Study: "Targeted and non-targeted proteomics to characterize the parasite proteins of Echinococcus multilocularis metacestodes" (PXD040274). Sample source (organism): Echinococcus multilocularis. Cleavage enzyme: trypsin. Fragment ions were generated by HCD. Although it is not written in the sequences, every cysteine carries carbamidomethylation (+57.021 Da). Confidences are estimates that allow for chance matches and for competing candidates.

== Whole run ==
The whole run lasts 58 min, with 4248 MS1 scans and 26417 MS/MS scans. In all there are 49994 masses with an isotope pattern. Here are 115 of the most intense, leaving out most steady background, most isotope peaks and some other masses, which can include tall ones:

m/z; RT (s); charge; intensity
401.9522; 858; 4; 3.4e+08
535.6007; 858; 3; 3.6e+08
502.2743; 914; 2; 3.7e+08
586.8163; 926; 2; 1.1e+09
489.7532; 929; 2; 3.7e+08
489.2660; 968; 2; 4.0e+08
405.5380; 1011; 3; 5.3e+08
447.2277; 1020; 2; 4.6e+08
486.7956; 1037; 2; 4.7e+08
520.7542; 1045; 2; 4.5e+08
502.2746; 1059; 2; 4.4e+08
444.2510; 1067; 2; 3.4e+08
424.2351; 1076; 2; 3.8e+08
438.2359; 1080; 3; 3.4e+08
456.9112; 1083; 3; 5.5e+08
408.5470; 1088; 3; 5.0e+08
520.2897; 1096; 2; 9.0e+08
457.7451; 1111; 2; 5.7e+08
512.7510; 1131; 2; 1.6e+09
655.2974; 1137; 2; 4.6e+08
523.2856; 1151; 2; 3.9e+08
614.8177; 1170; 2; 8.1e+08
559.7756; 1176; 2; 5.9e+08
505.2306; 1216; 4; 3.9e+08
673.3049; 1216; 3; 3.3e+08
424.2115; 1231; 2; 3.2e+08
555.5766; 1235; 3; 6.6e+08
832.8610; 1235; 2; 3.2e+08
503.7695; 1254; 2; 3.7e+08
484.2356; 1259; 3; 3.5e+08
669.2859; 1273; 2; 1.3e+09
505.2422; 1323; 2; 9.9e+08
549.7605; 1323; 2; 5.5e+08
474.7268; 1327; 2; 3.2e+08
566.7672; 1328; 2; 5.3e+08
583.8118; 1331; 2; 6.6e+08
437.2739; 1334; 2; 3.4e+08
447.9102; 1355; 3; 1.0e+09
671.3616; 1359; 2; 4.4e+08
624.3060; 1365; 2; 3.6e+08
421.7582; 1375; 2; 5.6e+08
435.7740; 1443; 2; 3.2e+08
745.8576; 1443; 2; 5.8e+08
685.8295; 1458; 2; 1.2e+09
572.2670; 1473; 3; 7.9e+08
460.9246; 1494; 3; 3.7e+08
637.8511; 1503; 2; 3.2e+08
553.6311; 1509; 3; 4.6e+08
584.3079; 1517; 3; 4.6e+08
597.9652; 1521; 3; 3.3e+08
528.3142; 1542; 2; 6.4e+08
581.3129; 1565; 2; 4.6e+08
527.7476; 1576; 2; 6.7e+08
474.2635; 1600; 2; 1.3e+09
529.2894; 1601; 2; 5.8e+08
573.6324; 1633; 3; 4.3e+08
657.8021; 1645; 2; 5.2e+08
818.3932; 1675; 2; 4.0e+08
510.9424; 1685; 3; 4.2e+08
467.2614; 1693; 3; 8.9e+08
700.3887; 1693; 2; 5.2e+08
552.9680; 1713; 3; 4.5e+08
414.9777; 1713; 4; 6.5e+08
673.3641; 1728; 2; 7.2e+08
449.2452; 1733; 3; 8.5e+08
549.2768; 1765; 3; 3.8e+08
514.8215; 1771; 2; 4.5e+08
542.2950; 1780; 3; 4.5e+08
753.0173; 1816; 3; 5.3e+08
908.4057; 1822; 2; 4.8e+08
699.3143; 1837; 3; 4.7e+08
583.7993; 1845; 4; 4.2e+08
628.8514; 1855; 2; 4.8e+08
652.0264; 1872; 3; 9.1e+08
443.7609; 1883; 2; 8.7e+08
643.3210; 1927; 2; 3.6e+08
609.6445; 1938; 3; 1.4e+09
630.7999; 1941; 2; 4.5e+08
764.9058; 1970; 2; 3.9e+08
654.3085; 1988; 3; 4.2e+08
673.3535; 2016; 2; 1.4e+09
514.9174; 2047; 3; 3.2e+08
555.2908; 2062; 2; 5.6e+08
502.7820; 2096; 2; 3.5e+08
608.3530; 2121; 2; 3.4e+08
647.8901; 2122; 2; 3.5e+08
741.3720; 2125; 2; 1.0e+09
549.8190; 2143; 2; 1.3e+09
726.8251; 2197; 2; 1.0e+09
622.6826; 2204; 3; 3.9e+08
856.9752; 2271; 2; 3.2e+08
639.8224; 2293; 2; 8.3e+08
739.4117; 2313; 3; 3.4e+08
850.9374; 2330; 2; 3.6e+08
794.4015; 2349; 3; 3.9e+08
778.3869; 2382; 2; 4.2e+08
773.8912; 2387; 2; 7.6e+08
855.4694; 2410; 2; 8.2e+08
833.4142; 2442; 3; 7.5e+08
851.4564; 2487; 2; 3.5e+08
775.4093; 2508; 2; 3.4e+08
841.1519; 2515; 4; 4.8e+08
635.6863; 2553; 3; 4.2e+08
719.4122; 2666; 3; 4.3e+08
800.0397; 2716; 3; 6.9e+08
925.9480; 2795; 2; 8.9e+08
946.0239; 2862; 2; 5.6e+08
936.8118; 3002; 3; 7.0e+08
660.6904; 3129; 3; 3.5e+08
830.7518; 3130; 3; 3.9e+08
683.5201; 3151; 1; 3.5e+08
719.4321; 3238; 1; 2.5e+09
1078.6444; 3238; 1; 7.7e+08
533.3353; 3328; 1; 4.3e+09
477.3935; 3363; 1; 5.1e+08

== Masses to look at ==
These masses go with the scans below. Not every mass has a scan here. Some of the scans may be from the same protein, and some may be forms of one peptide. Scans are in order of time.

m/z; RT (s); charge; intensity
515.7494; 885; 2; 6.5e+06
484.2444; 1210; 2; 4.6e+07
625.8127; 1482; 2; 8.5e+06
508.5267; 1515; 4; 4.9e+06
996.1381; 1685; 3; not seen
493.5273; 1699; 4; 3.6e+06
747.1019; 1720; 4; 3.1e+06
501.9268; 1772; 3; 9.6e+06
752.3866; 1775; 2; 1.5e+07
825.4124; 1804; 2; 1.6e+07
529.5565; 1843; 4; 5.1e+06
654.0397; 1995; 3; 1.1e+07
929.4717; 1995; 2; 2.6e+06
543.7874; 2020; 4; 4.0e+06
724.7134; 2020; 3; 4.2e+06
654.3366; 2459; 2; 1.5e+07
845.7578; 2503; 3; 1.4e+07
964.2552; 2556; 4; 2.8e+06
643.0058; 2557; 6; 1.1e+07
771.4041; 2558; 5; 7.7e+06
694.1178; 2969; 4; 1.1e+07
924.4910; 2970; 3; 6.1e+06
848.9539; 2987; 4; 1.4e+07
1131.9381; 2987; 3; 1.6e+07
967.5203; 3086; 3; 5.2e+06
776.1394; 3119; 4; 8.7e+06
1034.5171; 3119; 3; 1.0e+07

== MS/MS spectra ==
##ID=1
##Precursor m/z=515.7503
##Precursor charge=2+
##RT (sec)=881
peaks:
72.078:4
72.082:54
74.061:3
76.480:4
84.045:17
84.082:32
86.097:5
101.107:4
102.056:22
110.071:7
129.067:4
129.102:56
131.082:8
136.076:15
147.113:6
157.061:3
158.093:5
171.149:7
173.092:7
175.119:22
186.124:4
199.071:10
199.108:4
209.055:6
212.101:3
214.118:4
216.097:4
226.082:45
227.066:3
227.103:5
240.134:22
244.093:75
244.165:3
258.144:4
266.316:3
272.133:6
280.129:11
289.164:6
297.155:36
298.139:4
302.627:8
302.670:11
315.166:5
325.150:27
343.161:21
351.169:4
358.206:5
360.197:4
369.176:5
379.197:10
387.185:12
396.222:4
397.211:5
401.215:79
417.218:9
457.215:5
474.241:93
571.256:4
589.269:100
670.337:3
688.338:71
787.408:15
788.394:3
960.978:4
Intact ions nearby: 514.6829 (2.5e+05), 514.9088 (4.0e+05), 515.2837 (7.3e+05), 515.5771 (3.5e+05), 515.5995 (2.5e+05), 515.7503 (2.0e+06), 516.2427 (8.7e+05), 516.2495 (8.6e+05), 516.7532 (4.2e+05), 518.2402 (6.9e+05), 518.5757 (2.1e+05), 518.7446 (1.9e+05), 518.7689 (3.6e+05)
Fragment ions: 72.082 immonium V; 84.045 immonium E-H2O; 102.056 a1; 129.067 internal GA; 158.093 y1-NH3; 175.119 y1; 186.124 internal NV-CO; 214.118 internal NV; 216.097 a2; 226.082 b2-H2O; 227.066 b2-NH3; 244.093 b2; 272.133 y3-NH3; 289.164 y3; 315.166 a3; 325.150 b3-H2O; 343.161 b3; 360.197 y4; 417.218 y5; 457.215 y6-NH3; 474.241 y6; 571.256 y7-H2O; 589.269 y7; 688.338 y8; 787.408 y9
Peptide call: ENVVDGGAGGR 99%
Protein: Adducin related protein (EmuJ_000830600, A0A068YEQ8)

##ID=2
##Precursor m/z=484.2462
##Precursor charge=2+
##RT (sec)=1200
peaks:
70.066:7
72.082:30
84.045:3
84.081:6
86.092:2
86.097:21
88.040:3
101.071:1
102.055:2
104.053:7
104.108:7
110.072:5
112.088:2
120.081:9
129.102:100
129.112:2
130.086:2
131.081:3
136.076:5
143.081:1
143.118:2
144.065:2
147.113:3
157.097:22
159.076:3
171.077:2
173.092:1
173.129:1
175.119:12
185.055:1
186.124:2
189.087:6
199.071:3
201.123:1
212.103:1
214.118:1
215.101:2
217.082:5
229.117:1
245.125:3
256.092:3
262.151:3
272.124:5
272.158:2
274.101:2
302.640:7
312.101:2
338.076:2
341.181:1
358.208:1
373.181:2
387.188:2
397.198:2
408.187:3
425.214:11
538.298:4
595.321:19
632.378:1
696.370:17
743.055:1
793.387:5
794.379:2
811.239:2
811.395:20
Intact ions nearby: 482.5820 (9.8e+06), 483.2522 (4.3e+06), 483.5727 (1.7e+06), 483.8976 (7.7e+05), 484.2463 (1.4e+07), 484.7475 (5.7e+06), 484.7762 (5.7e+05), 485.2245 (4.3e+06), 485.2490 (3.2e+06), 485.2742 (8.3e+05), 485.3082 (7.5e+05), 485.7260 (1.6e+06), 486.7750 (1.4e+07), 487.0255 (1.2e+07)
Fragment ions: 72.082 immonium V; 86.097 immonium L/I; 88.040 immonium D; 112.088 immonium R-NH3; 129.102 a2; 129.112 immonium R; 131.081 internal TG-CO; 136.076 immonium Y; 157.097 b2; 159.076 internal TG; 175.119 y1; 189.087 internal DT-CO; 199.071 internal DT-H2O; 215.101 internal VD; 217.082 internal DT; 245.125 y2-NH3; 256.092 internal DTG-H2O; 262.151 y2; 272.124 b3; 274.101 internal DTG; 387.188 internal DTGL; 397.198 y7-H2O++; 408.187 y3-NH3; 425.214 y3; 538.298 y4; 595.321 y5; 696.370 y6; 811.395 y7
Peptide call: GVDTGLYSR 99%
Protein: Adducin related protein (EmuJ_000830600, A0A068YEQ8)

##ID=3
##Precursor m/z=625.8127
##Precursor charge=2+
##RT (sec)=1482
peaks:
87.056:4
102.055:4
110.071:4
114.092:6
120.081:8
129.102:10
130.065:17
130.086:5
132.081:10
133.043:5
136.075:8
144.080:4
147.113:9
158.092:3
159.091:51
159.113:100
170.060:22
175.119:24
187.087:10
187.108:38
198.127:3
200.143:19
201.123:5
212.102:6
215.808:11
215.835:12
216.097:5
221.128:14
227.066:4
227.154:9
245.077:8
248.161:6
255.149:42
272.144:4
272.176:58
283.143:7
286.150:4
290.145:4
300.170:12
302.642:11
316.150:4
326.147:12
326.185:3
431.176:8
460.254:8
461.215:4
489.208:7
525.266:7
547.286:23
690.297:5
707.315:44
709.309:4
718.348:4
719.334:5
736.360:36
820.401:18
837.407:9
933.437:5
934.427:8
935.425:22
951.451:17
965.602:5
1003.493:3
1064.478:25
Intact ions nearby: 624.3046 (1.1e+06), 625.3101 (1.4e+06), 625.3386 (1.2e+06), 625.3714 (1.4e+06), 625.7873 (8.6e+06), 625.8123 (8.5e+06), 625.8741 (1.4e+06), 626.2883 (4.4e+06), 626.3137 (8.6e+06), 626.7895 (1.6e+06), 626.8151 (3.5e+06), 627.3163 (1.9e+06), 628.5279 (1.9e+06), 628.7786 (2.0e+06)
Fragment ions: 87.056 immonium N; 129.102 y1-H2O; 130.086 y1-NH3; 136.075 immonium Y; 147.113 y1; 159.091 immonium W; 248.161 y2; 272.176 a2; 300.170 b2; 326.147 internal PNN; 489.208 internal PNNY; 525.266 y4; 718.348 y6-H2O; 719.334 y6-NH3; 736.360 y6; 837.407 y7; 933.437 y8-H2O; 934.427 y8-NH3; 951.451 y8
Peptide call: WLNTPNNYTK 99%
Protein: Adducin related protein (EmuJ_000830600, A0A068YEQ8)
Likely co-fragmented peptide: SVEDICSAVDR (2+, m/z 625.79): 175.119 y1; 187.108 b2; 290.145 y2; 316.150 b3; 431.176 b4; 460.254 y4; 547.286 y5; 707.315 y6; 820.401 y7; 935.425 y8

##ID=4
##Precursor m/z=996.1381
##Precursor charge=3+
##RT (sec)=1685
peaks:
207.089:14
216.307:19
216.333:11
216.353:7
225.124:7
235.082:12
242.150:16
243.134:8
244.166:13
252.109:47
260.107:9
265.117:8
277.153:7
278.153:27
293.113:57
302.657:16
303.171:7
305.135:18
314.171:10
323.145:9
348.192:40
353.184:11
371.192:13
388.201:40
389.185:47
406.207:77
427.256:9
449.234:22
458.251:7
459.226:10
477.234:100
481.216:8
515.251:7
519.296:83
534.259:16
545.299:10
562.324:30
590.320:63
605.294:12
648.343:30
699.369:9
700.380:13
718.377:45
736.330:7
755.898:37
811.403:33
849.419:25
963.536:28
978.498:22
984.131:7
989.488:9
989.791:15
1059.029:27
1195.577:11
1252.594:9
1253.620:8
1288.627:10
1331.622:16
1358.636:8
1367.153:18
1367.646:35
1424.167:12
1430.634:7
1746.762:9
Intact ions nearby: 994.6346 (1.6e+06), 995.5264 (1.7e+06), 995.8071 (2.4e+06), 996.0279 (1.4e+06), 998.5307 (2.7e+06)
Fragment ions: 235.082 b2-NH3; 252.109 b2; 305.135 b3-H2O; 323.145 b3; 458.251 y3; 481.216 b5; 755.898 y14++; 989.791 precursor-NH3+++; 1059.029 y20++; 1195.577 y23++; 1252.594 y24++; 1331.622 y26++; 1358.636 y27-NH3++; 1367.153 y27++; 1367.646 y27++ M+1; 1424.167 y28++
Peptide call: HNASANGTDAGYLSDSSLAAHTASARPWR isolated at M+2 90%
Protein: Adducin related protein (EmuJ_000830600, A0A068YEQ8)

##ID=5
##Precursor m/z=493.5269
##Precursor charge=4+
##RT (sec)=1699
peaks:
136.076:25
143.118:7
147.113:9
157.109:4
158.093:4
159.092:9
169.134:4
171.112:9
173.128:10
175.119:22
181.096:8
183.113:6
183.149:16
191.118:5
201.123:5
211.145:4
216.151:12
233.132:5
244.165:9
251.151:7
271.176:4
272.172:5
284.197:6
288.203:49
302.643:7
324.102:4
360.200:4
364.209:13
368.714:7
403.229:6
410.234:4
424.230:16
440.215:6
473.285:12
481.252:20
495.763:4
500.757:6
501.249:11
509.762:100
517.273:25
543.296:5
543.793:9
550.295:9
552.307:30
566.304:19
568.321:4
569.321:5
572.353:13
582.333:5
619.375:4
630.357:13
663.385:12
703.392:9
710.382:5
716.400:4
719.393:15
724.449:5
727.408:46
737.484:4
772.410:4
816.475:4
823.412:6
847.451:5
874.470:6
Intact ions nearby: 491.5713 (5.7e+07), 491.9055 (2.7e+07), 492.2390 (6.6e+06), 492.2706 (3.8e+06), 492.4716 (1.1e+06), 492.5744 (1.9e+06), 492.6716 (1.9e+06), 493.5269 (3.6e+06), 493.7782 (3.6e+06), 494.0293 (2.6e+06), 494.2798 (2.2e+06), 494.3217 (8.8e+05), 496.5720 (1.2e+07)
Fragment ions: 143.118 internal GI-CO; 157.109 y1-H2O; 158.093 y1-NH3; 171.112 internal GI; 175.119 y1; 183.149 internal PL-CO; 211.145 internal PL; 271.176 y2-NH3; 284.197 internal GII; 288.203 y2; 360.200 b7++; 364.209 y6++; 403.229 y3; 424.230 b8++; 440.215 internal PIND; 481.252 b9++; 500.757 b10-H2O++; 501.249 b10-NH3++; 509.762 b10++; 517.273 y4; 566.304 b11++; 582.333 b6; 630.357 y5; 710.382 y6-NH3; 719.393 b7; 727.408 y6; 847.451 b8
Peptide call: RPLTGGHQNGIIPINDLR 99%
Protein: Adducin related protein (EmuJ_000830600, A0A068YEQ8)

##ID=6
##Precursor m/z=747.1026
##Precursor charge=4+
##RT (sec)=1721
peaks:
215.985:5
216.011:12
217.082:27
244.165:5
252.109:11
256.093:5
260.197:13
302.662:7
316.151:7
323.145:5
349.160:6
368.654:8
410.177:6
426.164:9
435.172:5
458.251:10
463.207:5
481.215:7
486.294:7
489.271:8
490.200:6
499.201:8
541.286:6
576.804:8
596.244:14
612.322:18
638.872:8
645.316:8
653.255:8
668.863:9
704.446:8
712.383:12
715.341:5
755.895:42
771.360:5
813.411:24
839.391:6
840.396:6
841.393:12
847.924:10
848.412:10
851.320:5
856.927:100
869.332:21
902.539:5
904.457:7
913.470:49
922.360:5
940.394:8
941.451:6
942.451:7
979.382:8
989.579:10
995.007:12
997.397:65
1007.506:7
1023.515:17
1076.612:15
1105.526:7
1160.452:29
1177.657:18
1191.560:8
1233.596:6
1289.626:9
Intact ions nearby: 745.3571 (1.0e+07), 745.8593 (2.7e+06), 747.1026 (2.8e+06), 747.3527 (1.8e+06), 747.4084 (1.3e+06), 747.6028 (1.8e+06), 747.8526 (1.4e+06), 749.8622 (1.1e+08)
Fragment ions: 217.082 internal TD; 252.109 b2; 316.151 internal LSD; 323.145 b3; 368.654 b8-H2O++; 410.177 b4; 426.164 b9-H2O++; 435.172 b9++; 458.251 y3; 463.207 b5-H2O; 481.215 b5; 490.200 b11-H2O++; 499.201 b11++; 541.286 y9++; 576.804 y10++; 596.244 b6; 612.322 y11++; 653.255 b7; 668.863 y12++; 712.383 y13++; 755.895 y14++; 813.411 y15++; 847.924 y16-H2O++; 848.412 y16-NH3++; 851.320 b9-H2O; 856.927 y16++; 869.332 b9; 904.457 y17-H2O++; 913.470 y17++; 922.360 b10-H2O; 979.382 b11-H2O; 995.007 y18++; 997.397 b11; 1023.515 y19++; 1160.452 b12
Peptide call: HNASAN(deam)GTDAGYLSDSSLAAHTASARPWR 98%
Protein: Adducin related protein (EmuJ_000830600, A0A068YEQ8)

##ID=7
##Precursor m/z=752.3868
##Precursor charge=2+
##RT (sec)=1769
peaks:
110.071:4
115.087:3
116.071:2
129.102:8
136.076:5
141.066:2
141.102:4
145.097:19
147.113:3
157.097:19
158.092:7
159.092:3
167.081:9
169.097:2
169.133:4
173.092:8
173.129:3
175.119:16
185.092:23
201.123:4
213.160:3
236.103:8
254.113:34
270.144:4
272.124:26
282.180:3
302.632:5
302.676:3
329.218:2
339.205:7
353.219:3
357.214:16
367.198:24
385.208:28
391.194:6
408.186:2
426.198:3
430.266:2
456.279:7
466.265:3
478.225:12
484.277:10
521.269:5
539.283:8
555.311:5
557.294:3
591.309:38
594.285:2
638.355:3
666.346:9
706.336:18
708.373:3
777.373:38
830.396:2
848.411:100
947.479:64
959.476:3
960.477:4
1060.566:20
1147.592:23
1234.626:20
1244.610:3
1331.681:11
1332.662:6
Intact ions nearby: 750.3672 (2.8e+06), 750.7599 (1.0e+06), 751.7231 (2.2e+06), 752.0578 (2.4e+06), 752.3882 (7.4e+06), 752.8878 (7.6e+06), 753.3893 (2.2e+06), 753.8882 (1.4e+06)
Fragment ions: 141.102 internal AP-CO; 145.097 a2; 157.097 internal PS-CO; 158.092 y1-NH3; 167.081 internal PS-H2O; 169.097 internal AP; 173.092 b2; 173.129 internal SL-CO; 175.119 y1; 185.092 internal PS; 201.123 internal SL; 213.160 internal LV; 254.113 internal PSS-H2O; 270.144 b3; 272.124 internal PSS; 385.208 internal PSSL; 391.194 y3; 426.198 b5-H2O; 478.225 y4; 484.277 internal PSSLV; 539.283 b6-H2O; 555.311 internal PSSLVA; 557.294 b6; 591.309 y5; 638.355 b7-H2O; 666.346 y13++; 706.336 y6; 777.373 y7; 830.396 y8-H2O; 848.411 y8; 947.479 y9; 1060.566 y10; 1147.592 y11; 1234.626 y12; 1331.681 y13
Peptide call: TAPSSLVAADLSSER 99%
Protein: Adducin related protein (EmuJ_000830600, A0A068YEQ8)

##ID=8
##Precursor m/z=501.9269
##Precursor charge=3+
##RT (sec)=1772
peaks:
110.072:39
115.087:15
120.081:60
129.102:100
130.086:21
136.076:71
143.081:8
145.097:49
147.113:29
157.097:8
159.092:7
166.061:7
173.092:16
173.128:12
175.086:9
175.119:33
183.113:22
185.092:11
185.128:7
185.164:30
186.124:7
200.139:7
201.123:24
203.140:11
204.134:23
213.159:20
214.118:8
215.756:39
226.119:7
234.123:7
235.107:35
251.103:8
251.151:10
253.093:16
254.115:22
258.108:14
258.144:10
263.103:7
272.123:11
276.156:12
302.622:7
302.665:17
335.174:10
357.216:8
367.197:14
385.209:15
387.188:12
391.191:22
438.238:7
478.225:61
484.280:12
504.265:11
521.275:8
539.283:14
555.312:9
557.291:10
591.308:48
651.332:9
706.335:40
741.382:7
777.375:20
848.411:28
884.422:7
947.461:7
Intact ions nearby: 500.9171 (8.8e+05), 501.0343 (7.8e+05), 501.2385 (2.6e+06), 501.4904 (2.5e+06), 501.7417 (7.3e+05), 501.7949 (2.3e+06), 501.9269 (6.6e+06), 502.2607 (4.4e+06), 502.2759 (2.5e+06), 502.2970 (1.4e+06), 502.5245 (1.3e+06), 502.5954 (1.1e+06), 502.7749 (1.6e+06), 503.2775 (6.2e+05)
The same neutral mass as scan 7, in a different charge state and at about the same time. Shared peaks include scan 7's b6, y1, y3, y4, y5, y6, y7 and y8.
Fragment ions: 145.097 a2; 173.092 b2; 175.119 y1; 254.115 internal PSS-H2O; 258.108 internal AAD; 272.123 internal PSS; 385.209 internal PSSL; 387.188 internal ADLS; 391.191 y3; 478.225 y4; 539.283 b6-H2O; 555.312 internal PSSLVA; 557.291 b6; 591.308 y5; 706.335 y6; 777.375 y7; 848.411 y8
Peptide call: TAPSSLVAADLSSER 99%
Protein: Adducin related protein (EmuJ_000830600, A0A068YEQ8)

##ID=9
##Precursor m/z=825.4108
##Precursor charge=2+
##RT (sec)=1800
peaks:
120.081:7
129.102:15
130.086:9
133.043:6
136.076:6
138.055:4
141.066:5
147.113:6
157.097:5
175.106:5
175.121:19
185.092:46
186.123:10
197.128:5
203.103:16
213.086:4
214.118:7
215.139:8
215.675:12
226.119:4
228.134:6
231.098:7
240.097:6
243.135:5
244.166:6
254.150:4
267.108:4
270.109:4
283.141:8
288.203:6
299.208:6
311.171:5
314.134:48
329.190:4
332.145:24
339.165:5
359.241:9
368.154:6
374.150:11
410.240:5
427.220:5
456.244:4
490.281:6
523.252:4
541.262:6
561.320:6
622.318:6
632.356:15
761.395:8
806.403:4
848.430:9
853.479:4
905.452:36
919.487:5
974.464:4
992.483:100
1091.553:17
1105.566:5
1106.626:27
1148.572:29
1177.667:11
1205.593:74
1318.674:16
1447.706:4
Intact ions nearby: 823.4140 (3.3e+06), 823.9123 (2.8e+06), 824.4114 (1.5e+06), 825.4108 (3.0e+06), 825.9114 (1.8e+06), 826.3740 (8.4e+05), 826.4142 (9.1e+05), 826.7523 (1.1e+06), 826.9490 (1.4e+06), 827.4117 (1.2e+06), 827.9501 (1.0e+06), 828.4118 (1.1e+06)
Fragment ions: 129.102 internal GV-CO; 157.097 internal GV; 175.106 a2; 175.121 y1; 185.092 b2-H2O; 203.103 b2; 213.086 internal TE-H2O; 214.118 internal GGV; 215.139 internal EL-CO; 228.134 internal LGG; 231.098 internal TE; 243.135 internal EL; 288.203 y2; 314.134 b3-H2O; 332.145 b3; 359.241 y3; 427.220 b4-H2O; 490.281 y4; 541.262 b6-H2O; 561.320 y5; 632.356 y6; 761.395 y7; 848.430 y8; 905.452 y9; 974.464 y10-H2O; 992.483 y10; 1091.553 y11; 1148.572 y12; 1205.593 y13; 1318.674 y14
Peptide call: TTELGGVSGSEAAMAIR 99%
Protein: Adducin related protein (EmuJ_000830600, A0A068YEQ8)

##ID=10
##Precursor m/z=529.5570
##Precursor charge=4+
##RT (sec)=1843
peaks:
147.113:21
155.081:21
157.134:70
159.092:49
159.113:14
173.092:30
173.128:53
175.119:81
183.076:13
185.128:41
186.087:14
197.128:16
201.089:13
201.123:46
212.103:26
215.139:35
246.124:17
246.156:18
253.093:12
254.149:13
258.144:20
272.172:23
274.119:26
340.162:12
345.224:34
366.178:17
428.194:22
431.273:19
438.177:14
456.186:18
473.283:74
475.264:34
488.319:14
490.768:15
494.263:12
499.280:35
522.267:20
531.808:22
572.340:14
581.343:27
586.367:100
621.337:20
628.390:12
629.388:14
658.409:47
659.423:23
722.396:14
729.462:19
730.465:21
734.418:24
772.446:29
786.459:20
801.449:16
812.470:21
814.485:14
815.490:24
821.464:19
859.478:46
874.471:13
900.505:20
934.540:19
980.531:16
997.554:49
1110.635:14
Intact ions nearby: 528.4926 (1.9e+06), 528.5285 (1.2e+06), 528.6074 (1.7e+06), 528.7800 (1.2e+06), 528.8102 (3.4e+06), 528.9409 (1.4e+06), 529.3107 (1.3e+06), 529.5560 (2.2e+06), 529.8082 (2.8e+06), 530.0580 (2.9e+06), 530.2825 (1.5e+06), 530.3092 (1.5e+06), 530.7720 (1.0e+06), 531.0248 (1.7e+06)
Fragment ions: 157.134 a2; 175.119 y1; 185.128 b2; 254.149 b3-H2O; 258.144 internal SLG; 340.162 internal PNQ; 366.178 internal DHL; 431.273 y3; 490.768 y8-NH3++; 499.280 y8++; 786.459 y6; 900.505 y7; 980.531 y8-NH3; 997.554 y8; 1110.635 y9
Peptide call: LASLGVDHLVLPNQQVQKR 90%
Protein: Adducin related protein (EmuJ_000830600, A0A068YEQ8)

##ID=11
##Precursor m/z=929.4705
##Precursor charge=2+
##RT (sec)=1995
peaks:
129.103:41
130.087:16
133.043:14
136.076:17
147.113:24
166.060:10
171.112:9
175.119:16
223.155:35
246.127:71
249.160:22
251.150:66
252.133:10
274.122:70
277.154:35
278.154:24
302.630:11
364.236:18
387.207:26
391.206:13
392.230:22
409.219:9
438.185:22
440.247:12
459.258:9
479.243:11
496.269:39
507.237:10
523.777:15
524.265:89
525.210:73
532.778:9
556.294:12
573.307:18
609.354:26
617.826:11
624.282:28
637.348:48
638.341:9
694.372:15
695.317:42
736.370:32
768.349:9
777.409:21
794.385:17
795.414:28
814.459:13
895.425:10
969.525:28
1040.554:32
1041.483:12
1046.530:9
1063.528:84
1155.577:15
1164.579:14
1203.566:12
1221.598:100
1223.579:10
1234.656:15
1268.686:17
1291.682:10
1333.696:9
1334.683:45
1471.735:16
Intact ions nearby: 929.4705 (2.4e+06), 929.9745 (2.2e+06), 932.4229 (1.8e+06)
Fragment ions: 129.103 y1-H2O; 130.087 y1-NH3; 133.043 a1; 147.113 y1; 171.112 internal LG; 223.155 internal IH-CO; 246.127 a2; 251.150 internal IH; 274.122 b2; 278.154 y2; 364.236 internal IIH; 387.207 b3; 409.219 internal HLGT; 438.185 y3; 440.247 internal PATVA; 496.269 a4; 523.777 b10-H2O++; 524.265 b4; 525.210 y4; 532.778 b10++; 573.307 b11-H2O++; 609.354 a5; 617.826 b12++; 624.282 y5; 637.348 b5; 694.372 b6; 695.317 y6; 736.370 y14++; 777.409 b7-H2O; 794.385 y7; 795.414 b7; 895.425 y8; 1046.530 b10-H2O; 1063.528 y10; 1164.579 y11; 1203.566 y12-H2O; 1221.598 y12; 1234.656 b12; 1334.683 y13; 1471.735 y14
Peptide call: CIIHLGTPATVAVSCMK 99%
Protein: Adducin related protein (EmuJ_000830600, A0A068YEQ8)

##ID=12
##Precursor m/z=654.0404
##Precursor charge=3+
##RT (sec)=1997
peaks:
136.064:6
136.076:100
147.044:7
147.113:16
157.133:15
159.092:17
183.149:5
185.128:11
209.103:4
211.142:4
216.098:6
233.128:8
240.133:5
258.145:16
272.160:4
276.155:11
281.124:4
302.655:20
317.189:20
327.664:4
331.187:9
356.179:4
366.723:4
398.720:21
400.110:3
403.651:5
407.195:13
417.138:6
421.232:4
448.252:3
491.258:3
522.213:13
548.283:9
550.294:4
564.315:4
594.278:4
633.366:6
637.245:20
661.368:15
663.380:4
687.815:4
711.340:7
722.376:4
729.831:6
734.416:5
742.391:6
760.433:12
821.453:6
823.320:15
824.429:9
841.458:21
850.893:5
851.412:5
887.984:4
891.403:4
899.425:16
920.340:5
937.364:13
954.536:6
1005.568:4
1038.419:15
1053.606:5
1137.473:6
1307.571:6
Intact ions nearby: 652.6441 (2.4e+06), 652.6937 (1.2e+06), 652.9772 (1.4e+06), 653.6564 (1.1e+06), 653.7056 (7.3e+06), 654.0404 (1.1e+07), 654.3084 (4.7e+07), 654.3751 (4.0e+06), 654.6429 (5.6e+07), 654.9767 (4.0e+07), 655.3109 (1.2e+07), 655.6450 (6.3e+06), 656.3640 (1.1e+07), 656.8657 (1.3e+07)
Fragment ions: 147.113 y1; 157.133 a2; 185.128 b2; 258.145 y2-NH3; 272.160 b3; 421.232 y7++; 824.429 y7-NH3; 841.458 y7; 887.984 y16++; 954.536 y8; 1005.568 b10; 1053.606 y9
Peptide call: LASLGVDHLVLPNQQVQK isolated at M+1 90%
Protein: Adducin related protein (EmuJ_000830600, A0A068YEQ8)

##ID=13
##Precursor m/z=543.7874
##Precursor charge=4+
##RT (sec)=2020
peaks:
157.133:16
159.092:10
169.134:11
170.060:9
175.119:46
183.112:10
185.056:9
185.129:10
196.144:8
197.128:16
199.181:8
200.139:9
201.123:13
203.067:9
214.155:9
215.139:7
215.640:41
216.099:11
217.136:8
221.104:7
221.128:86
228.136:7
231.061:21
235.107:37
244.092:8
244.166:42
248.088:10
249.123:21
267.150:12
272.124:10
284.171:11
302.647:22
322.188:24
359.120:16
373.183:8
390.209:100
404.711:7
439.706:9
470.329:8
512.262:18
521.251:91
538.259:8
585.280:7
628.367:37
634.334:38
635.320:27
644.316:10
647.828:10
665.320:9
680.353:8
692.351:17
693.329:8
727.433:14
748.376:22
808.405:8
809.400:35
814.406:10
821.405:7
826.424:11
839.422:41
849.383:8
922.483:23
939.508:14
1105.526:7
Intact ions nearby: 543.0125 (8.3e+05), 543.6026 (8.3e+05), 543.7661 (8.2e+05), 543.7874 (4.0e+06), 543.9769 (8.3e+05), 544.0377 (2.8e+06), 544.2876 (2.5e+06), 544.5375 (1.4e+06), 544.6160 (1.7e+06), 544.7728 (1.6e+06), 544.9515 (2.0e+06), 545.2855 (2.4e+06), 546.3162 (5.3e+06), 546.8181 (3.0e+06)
Fragment ions: 175.119 y1; 214.155 a2; 373.183 y3-NH3; 390.209 y3; 404.711 b7-H2O++; 512.262 b4-NH3; 521.251 y4; 634.334 y5; 647.828 b11-NH3++; 680.353 b6-NH3; 748.376 y6; 809.400 b7-NH3; 826.424 b7; 922.483 b8-NH3; 939.508 b8; 1105.526 y9
Peptide call: QLMRPAEIKEDLNLMSQR 90%
Protein: Adducin related protein (EmuJ_000830600, A0A068YEQ8)

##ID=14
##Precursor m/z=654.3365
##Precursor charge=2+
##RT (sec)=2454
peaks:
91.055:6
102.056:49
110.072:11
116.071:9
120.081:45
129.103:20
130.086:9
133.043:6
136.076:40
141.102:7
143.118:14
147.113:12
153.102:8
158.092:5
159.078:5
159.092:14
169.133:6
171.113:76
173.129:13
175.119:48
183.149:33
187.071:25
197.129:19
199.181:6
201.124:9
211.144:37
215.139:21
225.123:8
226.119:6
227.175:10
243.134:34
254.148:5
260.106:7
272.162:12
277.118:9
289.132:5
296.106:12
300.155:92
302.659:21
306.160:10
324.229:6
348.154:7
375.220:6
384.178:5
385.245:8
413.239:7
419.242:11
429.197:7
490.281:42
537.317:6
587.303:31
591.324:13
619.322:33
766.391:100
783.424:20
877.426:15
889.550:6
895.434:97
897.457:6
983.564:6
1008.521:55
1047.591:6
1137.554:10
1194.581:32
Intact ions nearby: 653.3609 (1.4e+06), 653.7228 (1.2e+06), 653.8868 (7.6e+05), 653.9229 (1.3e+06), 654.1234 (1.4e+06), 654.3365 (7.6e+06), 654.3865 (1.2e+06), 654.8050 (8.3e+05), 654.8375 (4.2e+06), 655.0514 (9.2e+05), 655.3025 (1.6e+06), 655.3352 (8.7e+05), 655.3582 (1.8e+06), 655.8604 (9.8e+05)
Fragment ions: 102.056 immonium E; 120.081 immonium F; 143.118 a2; 153.102 b2-H2O; 158.092 y1-NH3; 159.078 internal GE-CO; 171.113 b2; 175.119 y1; 187.071 internal GE; 215.139 internal EL-CO; 225.123 internal EL-H2O; 243.134 internal EL; 272.162 a3; 277.118 internal EF; 289.132 y2-NH3; 300.155 b3; 306.160 y2; 348.154 internal FEA; 385.245 a4; 413.239 b4; 419.242 y3; 429.197 internal GELE; 490.281 y4; 619.322 y5; 766.391 y6; 877.426 y7-H2O; 895.434 y7; 1008.521 y8; 1137.554 y9; 1194.581 y10
Peptide call: LGELEFEALMR 99%
Protein: Adducin related protein (EmuJ_000830600, A0A068YEQ8)

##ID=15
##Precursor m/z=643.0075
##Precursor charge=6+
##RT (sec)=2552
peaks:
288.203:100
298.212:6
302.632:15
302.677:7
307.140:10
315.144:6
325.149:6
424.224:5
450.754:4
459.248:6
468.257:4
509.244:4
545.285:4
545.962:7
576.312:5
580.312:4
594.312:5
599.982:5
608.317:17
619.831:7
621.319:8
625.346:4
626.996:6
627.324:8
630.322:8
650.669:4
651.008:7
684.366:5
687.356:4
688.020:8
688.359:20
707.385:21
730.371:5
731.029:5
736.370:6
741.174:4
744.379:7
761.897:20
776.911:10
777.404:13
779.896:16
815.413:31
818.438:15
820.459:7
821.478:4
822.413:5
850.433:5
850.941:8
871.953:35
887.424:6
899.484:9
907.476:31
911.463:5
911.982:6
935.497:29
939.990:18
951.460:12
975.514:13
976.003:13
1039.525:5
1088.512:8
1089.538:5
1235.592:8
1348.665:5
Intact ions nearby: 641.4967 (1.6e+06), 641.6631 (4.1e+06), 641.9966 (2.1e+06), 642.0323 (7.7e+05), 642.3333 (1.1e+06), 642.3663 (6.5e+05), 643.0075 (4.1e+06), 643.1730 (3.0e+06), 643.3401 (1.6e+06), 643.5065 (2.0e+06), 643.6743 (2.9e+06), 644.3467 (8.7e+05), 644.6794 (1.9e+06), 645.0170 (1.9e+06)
Fragment ions: 288.203 y2; 315.144 internal AGW; 459.248 y12+++; 468.257 b9++; 509.244 b5; 545.285 b11++; 545.962 y14+++; 576.312 y10++; 608.317 b6; 619.831 y11++; 626.996 y16+++; 627.324 y16+++ M+1; 630.322 b13-H2O++; 650.669 y17+++; 651.008 y17+++ M+1; 688.359 y12++; 707.385 b7; 736.370 y19+++; 761.897 y13++; 818.438 y14++; 820.459 b8; 911.463 y15++; 935.497 b9; 939.990 y16++; 975.514 y17++; 1039.525 y18++
Peptide call: LNSHGVVLDPGSTVLGVEQAGWLFHSAVHSTRPDIR isolated at M+1 90%
Protein: Adducin related protein (EmuJ_000830600, A0A068YEQ8)

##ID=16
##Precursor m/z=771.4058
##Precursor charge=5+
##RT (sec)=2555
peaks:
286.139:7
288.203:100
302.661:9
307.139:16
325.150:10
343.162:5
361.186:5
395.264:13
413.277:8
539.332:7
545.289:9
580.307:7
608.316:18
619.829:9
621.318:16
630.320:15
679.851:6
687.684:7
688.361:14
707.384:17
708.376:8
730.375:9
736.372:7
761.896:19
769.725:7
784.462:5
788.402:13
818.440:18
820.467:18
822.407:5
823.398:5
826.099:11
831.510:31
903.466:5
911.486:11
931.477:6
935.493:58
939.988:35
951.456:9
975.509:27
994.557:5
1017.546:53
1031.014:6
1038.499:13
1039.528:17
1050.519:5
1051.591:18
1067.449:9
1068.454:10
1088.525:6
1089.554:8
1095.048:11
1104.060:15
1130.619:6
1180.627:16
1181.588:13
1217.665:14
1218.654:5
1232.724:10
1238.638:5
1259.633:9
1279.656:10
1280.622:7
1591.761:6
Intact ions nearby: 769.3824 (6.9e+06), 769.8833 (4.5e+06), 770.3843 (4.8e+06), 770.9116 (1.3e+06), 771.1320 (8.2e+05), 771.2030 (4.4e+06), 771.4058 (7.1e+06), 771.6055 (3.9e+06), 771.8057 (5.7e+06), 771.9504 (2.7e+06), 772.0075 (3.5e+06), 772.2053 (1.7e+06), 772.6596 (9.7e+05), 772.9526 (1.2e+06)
Fragment ions: 286.139 internal GVE; 288.203 y2; 343.162 internal PGST; 545.289 b11++; 608.316 b6; 619.829 y11++; 630.320 b13-H2O++; 679.851 b14-H2O++; 688.361 y12++; 707.384 b7; 708.376 y33^5; 736.372 y19+++; 761.896 y13++; 788.402 y21+++; 818.440 y14++; 820.467 b8; 826.099 y22+++; 911.486 y15++; 931.477 y16-NH3++; 935.493 b9; 939.988 y16++; 975.509 y17++; 1031.014 y18-NH3++; 1039.528 y18++; 1089.554 b11; 1095.048 y19-H2O++; 1104.060 y19++; 1259.633 b13-H2O; 1279.656 y23-NH3++
Peptide call: LNSHGVVLDPGSTVLGVEQAGWLFHSAVHSTRPDIR isolated at M+1 90%
Protein: Adducin related protein (EmuJ_000830600, A0A068YEQ8)

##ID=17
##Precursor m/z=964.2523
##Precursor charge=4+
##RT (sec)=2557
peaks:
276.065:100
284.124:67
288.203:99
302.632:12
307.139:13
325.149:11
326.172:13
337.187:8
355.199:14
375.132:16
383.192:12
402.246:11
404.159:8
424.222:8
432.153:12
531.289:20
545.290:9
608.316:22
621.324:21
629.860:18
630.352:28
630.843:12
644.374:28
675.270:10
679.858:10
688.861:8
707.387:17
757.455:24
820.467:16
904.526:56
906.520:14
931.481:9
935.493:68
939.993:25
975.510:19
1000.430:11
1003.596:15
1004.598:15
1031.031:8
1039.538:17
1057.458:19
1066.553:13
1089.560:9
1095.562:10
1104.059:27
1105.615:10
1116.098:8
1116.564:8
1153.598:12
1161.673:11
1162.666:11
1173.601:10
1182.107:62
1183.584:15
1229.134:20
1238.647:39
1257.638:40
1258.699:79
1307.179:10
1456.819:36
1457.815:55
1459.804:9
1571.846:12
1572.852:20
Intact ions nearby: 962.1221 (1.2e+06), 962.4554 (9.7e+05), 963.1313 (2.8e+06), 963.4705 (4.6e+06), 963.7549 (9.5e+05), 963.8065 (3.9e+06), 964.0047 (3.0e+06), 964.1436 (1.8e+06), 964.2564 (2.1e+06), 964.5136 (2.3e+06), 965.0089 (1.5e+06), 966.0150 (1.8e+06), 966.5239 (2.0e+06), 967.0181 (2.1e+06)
Fragment ions: 288.203 y2; 326.172 internal LDP; 383.192 internal LDPG; 545.290 b11++; 608.316 b6; 679.858 b14-H2O++; 688.861 b14++; 707.387 b7; 820.467 b8; 931.481 y16-NH3++; 935.493 b9; 939.993 y16++; 975.510 y17++; 1031.031 y18-NH3++; 1039.538 y18++; 1089.560 b11; 1104.059 y19++; 1153.598 y20++; 1173.601 y21-NH3++; 1182.107 y21++; 1238.647 y11
Peptide call: LNSHGVVLDPGSTVLGVEQAGWLFHSAVHSTRPDIR isolated at M+2 90%
Protein: Adducin related protein (EmuJ_000830600, A0A068YEQ8)

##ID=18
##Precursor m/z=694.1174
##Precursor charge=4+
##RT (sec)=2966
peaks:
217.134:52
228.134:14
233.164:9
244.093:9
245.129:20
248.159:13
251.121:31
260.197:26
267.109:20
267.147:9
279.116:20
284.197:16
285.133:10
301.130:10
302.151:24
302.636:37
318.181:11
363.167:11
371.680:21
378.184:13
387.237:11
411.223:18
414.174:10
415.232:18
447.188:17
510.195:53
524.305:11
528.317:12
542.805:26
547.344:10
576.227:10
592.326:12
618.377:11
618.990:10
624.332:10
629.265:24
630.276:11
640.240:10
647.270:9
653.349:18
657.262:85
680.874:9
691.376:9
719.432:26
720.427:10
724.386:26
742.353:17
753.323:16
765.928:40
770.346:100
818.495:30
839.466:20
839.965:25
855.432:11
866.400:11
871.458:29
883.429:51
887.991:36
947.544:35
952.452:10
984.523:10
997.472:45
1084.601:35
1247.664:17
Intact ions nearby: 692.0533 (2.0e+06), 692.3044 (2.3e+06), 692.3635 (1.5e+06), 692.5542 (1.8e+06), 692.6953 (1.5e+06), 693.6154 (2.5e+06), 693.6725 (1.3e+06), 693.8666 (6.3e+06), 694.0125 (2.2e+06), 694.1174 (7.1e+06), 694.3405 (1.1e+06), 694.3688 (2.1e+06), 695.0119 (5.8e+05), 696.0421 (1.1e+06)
Fragment ions: 217.134 internal PF-CO; 228.134 internal IN; 244.093 b2; 245.129 internal PF; 260.197 y2; 267.109 internal EH; 284.197 internal GLL; 285.133 internal HF; 301.130 internal YH; 302.151 internal PFG; 318.181 internal FGL; 414.174 internal EHF; 415.232 internal PFGL; 510.195 b4; 528.317 internal PFGLL; 542.805 y10++; 547.344 y5; 592.326 y16+++; 618.377 y6; 624.332 y11++; 629.265 a5; 640.240 b5-NH3; 657.262 b5; 680.874 y12++; 691.376 internal PFGLLY; 719.432 y7; 742.353 a6; 753.323 b6-NH3; 765.928 y14++; 770.346 b6; 818.495 y8; 839.466 y15++; 839.965 y15++ M+1; 855.432 a7; 866.400 b7-NH3; 883.429 b7; 887.991 y16++; 947.544 y9; 997.472 b8; 1084.601 y10; 1247.664 y11
Peptide call: NEEHFLINPFGLLYHEVTASSLIK isolated at M+2 99%
Protein: Adducin related protein (EmuJ_000830600, A0A068YEQ8)

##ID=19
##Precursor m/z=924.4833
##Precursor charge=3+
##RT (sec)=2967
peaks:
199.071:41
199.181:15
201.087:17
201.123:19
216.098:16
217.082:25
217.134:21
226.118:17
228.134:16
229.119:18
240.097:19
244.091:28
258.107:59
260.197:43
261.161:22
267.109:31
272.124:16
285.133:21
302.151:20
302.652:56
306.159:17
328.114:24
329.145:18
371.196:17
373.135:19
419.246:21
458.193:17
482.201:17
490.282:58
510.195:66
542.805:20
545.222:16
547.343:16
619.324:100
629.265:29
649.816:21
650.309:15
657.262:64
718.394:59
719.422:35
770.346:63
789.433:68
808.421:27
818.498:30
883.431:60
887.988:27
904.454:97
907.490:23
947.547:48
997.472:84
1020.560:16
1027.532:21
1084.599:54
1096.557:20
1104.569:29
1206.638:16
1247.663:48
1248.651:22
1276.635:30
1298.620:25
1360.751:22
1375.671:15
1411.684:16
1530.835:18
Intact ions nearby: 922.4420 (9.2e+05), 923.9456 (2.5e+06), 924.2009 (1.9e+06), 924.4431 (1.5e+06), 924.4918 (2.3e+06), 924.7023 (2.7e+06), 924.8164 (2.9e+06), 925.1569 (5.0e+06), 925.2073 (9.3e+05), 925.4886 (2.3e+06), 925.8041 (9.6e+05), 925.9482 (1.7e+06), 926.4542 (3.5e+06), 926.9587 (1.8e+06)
Fragment ions: 201.123 internal VT; 216.098 a2; 228.134 internal IN; 229.119 internal EV; 244.091 b2; 260.197 y2; 261.161 internal FL; 267.109 internal EH; 285.133 internal HF; 302.151 internal PFG; 373.135 b3; 482.201 a4; 510.195 b4; 542.805 y10++; 547.343 y5; 629.265 a5; 649.816 b11++; 657.262 b5; 719.422 y7; 770.346 b6; 818.498 y8; 883.431 b7; 887.988 y16++; 904.454 b15-NH3++; 947.547 y9; 997.472 b8; 1084.599 y10; 1247.663 y11; 1298.620 b11; 1360.751 y12; 1411.684 b12; 1530.835 y14
Peptide call: NEEHFLINPFGLLYHEVTASSLIK 99%
Protein: Adducin related protein (EmuJ_000830600, A0A068YEQ8)

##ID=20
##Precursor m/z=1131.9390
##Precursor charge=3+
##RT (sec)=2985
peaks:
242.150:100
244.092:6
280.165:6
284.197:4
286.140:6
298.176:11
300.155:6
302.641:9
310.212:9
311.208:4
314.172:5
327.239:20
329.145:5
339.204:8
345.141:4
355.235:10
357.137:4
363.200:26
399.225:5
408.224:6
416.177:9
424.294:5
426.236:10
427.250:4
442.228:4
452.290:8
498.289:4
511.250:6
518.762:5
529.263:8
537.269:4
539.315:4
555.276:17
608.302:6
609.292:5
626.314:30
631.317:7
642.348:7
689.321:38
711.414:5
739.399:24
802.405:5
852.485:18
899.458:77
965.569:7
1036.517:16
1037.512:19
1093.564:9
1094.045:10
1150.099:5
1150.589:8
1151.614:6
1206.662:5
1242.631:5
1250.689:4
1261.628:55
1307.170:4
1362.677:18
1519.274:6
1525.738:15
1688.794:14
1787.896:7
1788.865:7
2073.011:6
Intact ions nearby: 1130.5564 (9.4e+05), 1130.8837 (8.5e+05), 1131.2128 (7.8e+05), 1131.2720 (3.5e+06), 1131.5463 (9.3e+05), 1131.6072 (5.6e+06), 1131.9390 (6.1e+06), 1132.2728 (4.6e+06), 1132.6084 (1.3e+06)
Fragment ions: 242.150 b3; 280.165 internal PLS-H2O; 284.197 internal GLL; 286.140 internal GEV; 298.176 internal PLS; 300.155 internal LGE; 314.172 internal EAI; 327.239 a4; 329.145 internal QEA; 345.141 internal SQE; 355.235 b4; 363.200 y3; 399.225 internal LGEV; 416.177 internal SQEA; 424.294 a5; 426.236 internal PLSQ; 442.228 internal QEAI; 452.290 b5; 518.762 y9++; 537.269 internal PLPND; 555.276 internal PLSQE; 626.314 internal PLSQEA; 631.317 y11++; 689.321 y6; 802.405 y7; 899.458 y8; 1036.517 y9; 1037.512 y9 M+1; 1150.099 y20++; 1261.628 y11; 1362.677 y12; 1519.274 y27++; 1525.738 y13; 1688.794 y14; 2073.011 y18
Peptide call: AGLLPLSQEAIILGEVVYYTPQHPLPNDSTR isolated at M+2 99%
Protein: Adducin related protein (EmuJ_000830600, A0A068YEQ8)

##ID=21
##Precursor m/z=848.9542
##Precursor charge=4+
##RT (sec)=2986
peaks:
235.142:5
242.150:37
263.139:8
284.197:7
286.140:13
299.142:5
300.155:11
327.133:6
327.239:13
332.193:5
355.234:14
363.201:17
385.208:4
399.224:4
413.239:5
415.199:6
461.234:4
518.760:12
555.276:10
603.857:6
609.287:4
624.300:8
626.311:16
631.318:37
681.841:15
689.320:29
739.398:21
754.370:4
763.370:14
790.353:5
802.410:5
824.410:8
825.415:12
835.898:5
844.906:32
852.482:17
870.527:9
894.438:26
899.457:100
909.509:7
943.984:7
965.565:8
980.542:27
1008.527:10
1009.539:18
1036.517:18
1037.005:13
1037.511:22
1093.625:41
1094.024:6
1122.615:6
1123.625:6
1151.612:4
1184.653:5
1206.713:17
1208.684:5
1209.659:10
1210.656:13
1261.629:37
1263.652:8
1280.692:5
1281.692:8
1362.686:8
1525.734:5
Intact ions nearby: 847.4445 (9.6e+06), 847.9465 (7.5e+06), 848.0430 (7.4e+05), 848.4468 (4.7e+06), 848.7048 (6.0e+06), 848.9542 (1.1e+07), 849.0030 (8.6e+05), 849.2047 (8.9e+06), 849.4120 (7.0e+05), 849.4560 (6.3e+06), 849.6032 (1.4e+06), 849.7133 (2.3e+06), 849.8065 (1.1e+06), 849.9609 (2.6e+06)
Fragment ions: 235.142 internal VY-CO; 242.150 b3; 263.139 internal VY; 284.197 internal GLL; 286.140 internal GEV; 300.155 internal LGE; 327.133 internal YY; 327.239 a4; 355.234 b4; 363.201 y3; 385.208 internal GEVV; 399.224 internal LGEV; 413.239 internal ILGE; 518.760 y9++; 555.276 internal PLSQE; 624.300 internal PLPNDS; 626.311 internal PLSQEA; 631.318 y11++; 681.841 y12++; 689.320 y6; 754.370 y13-H2O++; 763.370 y13++; 802.410 y7; 835.898 y14-H2O++; 844.906 y14++; 894.438 y15++; 899.457 y8; 909.509 b9; 980.542 b10; 1036.517 y9; 1037.005 y18++; 1037.511 y18++ M+1; 1093.625 b11; 1206.713 b12; 1261.629 y11; 1362.686 y12; 1525.734 y13
Peptide call: AGLLPLSQEAIILGEVVYYTPQHPLPNDSTR isolated at M+1 99%
Protein: Adducin related protein (EmuJ_000830600, A0A068YEQ8)

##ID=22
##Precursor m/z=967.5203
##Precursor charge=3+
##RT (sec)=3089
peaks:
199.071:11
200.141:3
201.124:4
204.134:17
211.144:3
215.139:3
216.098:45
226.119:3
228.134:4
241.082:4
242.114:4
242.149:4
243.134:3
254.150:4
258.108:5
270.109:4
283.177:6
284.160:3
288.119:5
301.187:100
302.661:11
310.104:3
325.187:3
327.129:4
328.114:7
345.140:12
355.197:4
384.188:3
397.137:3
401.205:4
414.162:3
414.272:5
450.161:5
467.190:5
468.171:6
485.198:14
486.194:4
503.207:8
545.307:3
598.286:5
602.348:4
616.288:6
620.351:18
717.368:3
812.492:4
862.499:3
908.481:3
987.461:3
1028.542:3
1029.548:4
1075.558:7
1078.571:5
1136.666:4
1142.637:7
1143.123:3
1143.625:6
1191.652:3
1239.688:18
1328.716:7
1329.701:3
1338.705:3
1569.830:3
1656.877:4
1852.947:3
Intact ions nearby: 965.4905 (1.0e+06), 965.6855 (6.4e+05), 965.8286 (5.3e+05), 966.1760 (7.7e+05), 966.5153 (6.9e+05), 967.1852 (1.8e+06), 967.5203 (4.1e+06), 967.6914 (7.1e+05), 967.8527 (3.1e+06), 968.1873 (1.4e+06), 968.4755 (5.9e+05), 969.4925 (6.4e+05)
Fragment ions: 199.071 b2-NH3; 201.124 internal SL; 204.134 y2; 211.144 internal IP; 215.139 internal LT; 216.098 b2; 228.134 internal LN; 242.149 internal LQ; 258.108 internal QE; 270.109 internal ESA-H2O; 283.177 y3-H2O; 284.160 y3-NH3; 288.119 internal ESA; 301.187 y3; 327.129 b3-H2O; 328.114 b3-NH3; 345.140 b3; 414.162 b4-H2O; 414.272 y4; 485.198 b5-H2O; 503.207 b5; 598.286 b6-H2O; 602.348 y6; 616.288 b6; 862.499 y8; 1078.571 y10; 1142.637 y21++; 1191.652 y11; 1328.716 y12; 1656.877 y15
Peptide call: SQESAILNSSLLSLQHLTDLFSTIPGK isolated at M+1 98%
Protein: Adducin related protein (EmuJ_000830600, A0A068YEQ8)

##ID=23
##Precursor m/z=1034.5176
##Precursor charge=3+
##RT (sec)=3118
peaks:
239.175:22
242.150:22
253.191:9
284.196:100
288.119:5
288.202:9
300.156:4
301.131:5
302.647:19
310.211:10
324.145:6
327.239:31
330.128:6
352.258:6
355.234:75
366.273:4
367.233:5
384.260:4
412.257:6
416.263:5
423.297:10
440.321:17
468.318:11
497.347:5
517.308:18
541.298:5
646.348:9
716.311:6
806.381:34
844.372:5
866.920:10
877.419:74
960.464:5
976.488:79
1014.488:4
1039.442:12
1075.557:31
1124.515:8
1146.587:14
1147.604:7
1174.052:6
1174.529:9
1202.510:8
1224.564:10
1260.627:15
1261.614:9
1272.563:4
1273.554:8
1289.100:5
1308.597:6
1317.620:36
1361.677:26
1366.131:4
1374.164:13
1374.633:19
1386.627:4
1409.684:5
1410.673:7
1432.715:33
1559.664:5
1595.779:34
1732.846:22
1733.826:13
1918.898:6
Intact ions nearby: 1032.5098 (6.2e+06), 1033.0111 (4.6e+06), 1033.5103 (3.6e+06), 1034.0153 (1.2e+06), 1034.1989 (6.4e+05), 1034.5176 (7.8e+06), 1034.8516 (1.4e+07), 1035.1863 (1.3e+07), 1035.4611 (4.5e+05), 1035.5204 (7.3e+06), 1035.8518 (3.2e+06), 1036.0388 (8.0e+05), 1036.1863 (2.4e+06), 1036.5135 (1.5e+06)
Fragment ions: 242.150 internal QL; 284.196 b3; 288.119 internal GET; 288.202 y2; 300.156 internal LGE; 301.131 internal HY; 324.145 internal WH; 327.239 a4; 330.128 internal EEA; 355.234 b4; 416.263 y3; 440.321 a5; 468.318 b5; 517.308 y4; 646.348 y5; 806.381 y6; 866.920 y15++; 877.419 y7; 976.488 y8; 1075.557 y9; 1124.515 y19++; 1146.587 y10; 1174.052 y20++; 1224.564 y21++; 1260.627 y11; 1289.100 y22++; 1308.597 y23-H2O++; 1317.620 y23++; 1361.677 y12; 1374.164 y24++; 1409.684 y25++; 1432.715 y13; 1595.779 y14; 1732.846 y15; 1918.898 y16
Peptide call: GLLALGETVEEAWHYATNAVVACETQLR 99%
Protein: Adducin related protein (EmuJ_000830600, A0A068YEQ8)

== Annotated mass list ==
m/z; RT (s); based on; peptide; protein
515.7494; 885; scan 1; ENVVDGGAGGR; Adducin related protein (A0A068YEQ8)
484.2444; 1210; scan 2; GVDTGLYSR; Adducin related protein (A0A068YEQ8)
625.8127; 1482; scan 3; WLNTPNNYTK; Adducin related protein (A0A068YEQ8)
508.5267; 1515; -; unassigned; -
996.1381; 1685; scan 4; HNASANGTDAGYLSDSSLAAHTASARPWR isolated at M+2; Adducin related protein (A0A068YEQ8)
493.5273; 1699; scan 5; RPLTGGHQNGIIPINDLR; Adducin related protein (A0A068YEQ8)
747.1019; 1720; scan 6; HNASAN(deam)GTDAGYLSDSSLAAHTASARPWR; Adducin related protein (A0A068YEQ8)
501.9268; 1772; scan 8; TAPSSLVAADLSSER; Adducin related protein (A0A068YEQ8)
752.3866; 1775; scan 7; TAPSSLVAADLSSER; Adducin related protein (A0A068YEQ8)
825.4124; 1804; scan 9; TTELGGVSGSEAAMAIR; Adducin related protein (A0A068YEQ8)
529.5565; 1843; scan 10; LASLGVDHLVLPNQQVQKR; Adducin related protein (A0A068YEQ8)
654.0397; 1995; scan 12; LASLGVDHLVLPNQQVQK isolated at M+1; Adducin related protein (A0A068YEQ8)
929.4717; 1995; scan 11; CIIHLGTPATVAVSCMK; Adducin related protein (A0A068YEQ8)
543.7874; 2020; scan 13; QLMRPAEIKEDLNLMSQR; Adducin related protein (A0A068YEQ8)
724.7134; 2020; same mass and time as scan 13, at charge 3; QLMRPAEIKEDLNLMSQR; Adducin related protein (A0A068YEQ8)
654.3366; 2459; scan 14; LGELEFEALMR; Adducin related protein (A0A068YEQ8)
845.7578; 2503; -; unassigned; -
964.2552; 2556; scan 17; LNSHGVVLDPGSTVLGVEQAGWLFHSAVHSTRPDIR isolated at M+2; Adducin related protein (A0A068YEQ8)
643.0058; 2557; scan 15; LNSHGVVLDPGSTVLGVEQAGWLFHSAVHSTRPDIR isolated at M+1; Adducin related protein (A0A068YEQ8)
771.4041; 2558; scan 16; LNSHGVVLDPGSTVLGVEQAGWLFHSAVHSTRPDIR isolated at M+1; Adducin related protein (A0A068YEQ8)
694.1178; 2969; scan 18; NEEHFLINPFGLLYHEVTASSLIK isolated at M+2; Adducin related protein (A0A068YEQ8)
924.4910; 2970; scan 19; NEEHFLINPFGLLYHEVTASSLIK; Adducin related protein (A0A068YEQ8)
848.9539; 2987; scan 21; AGLLPLSQEAIILGEVVYYTPQHPLPNDSTR isolated at M+1; Adducin related protein (A0A068YEQ8)
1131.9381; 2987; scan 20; AGLLPLSQEAIILGEVVYYTPQHPLPNDSTR isolated at M+2; Adducin related protein (A0A068YEQ8)
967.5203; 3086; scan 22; SQESAILNSSLLSLQHLTDLFSTIPGK isolated at M+1; Adducin related protein (A0A068YEQ8)
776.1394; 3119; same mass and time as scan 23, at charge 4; GLLALGETVEEAWHYATNAVVACETQLR; Adducin related protein (A0A068YEQ8)
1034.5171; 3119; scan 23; GLLALGETVEEAWHYATNAVVACETQLR; Adducin related protein (A0A068YEQ8)

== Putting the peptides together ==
- Scans 1, 2, 3, 4, 5, 6, 7, 8, 9, 10, 11, 12, 13, 14, 15, 16, 17, 18, 19, 20, 21, 22 and 23: 17 peptides of Adducin related protein (EmuJ_000830600, A0A068YEQ8). These scans cover residues 29-46, 72-125, 161-294, 314-360, 367-383, 395-434 and 522-531 of its 850 residues.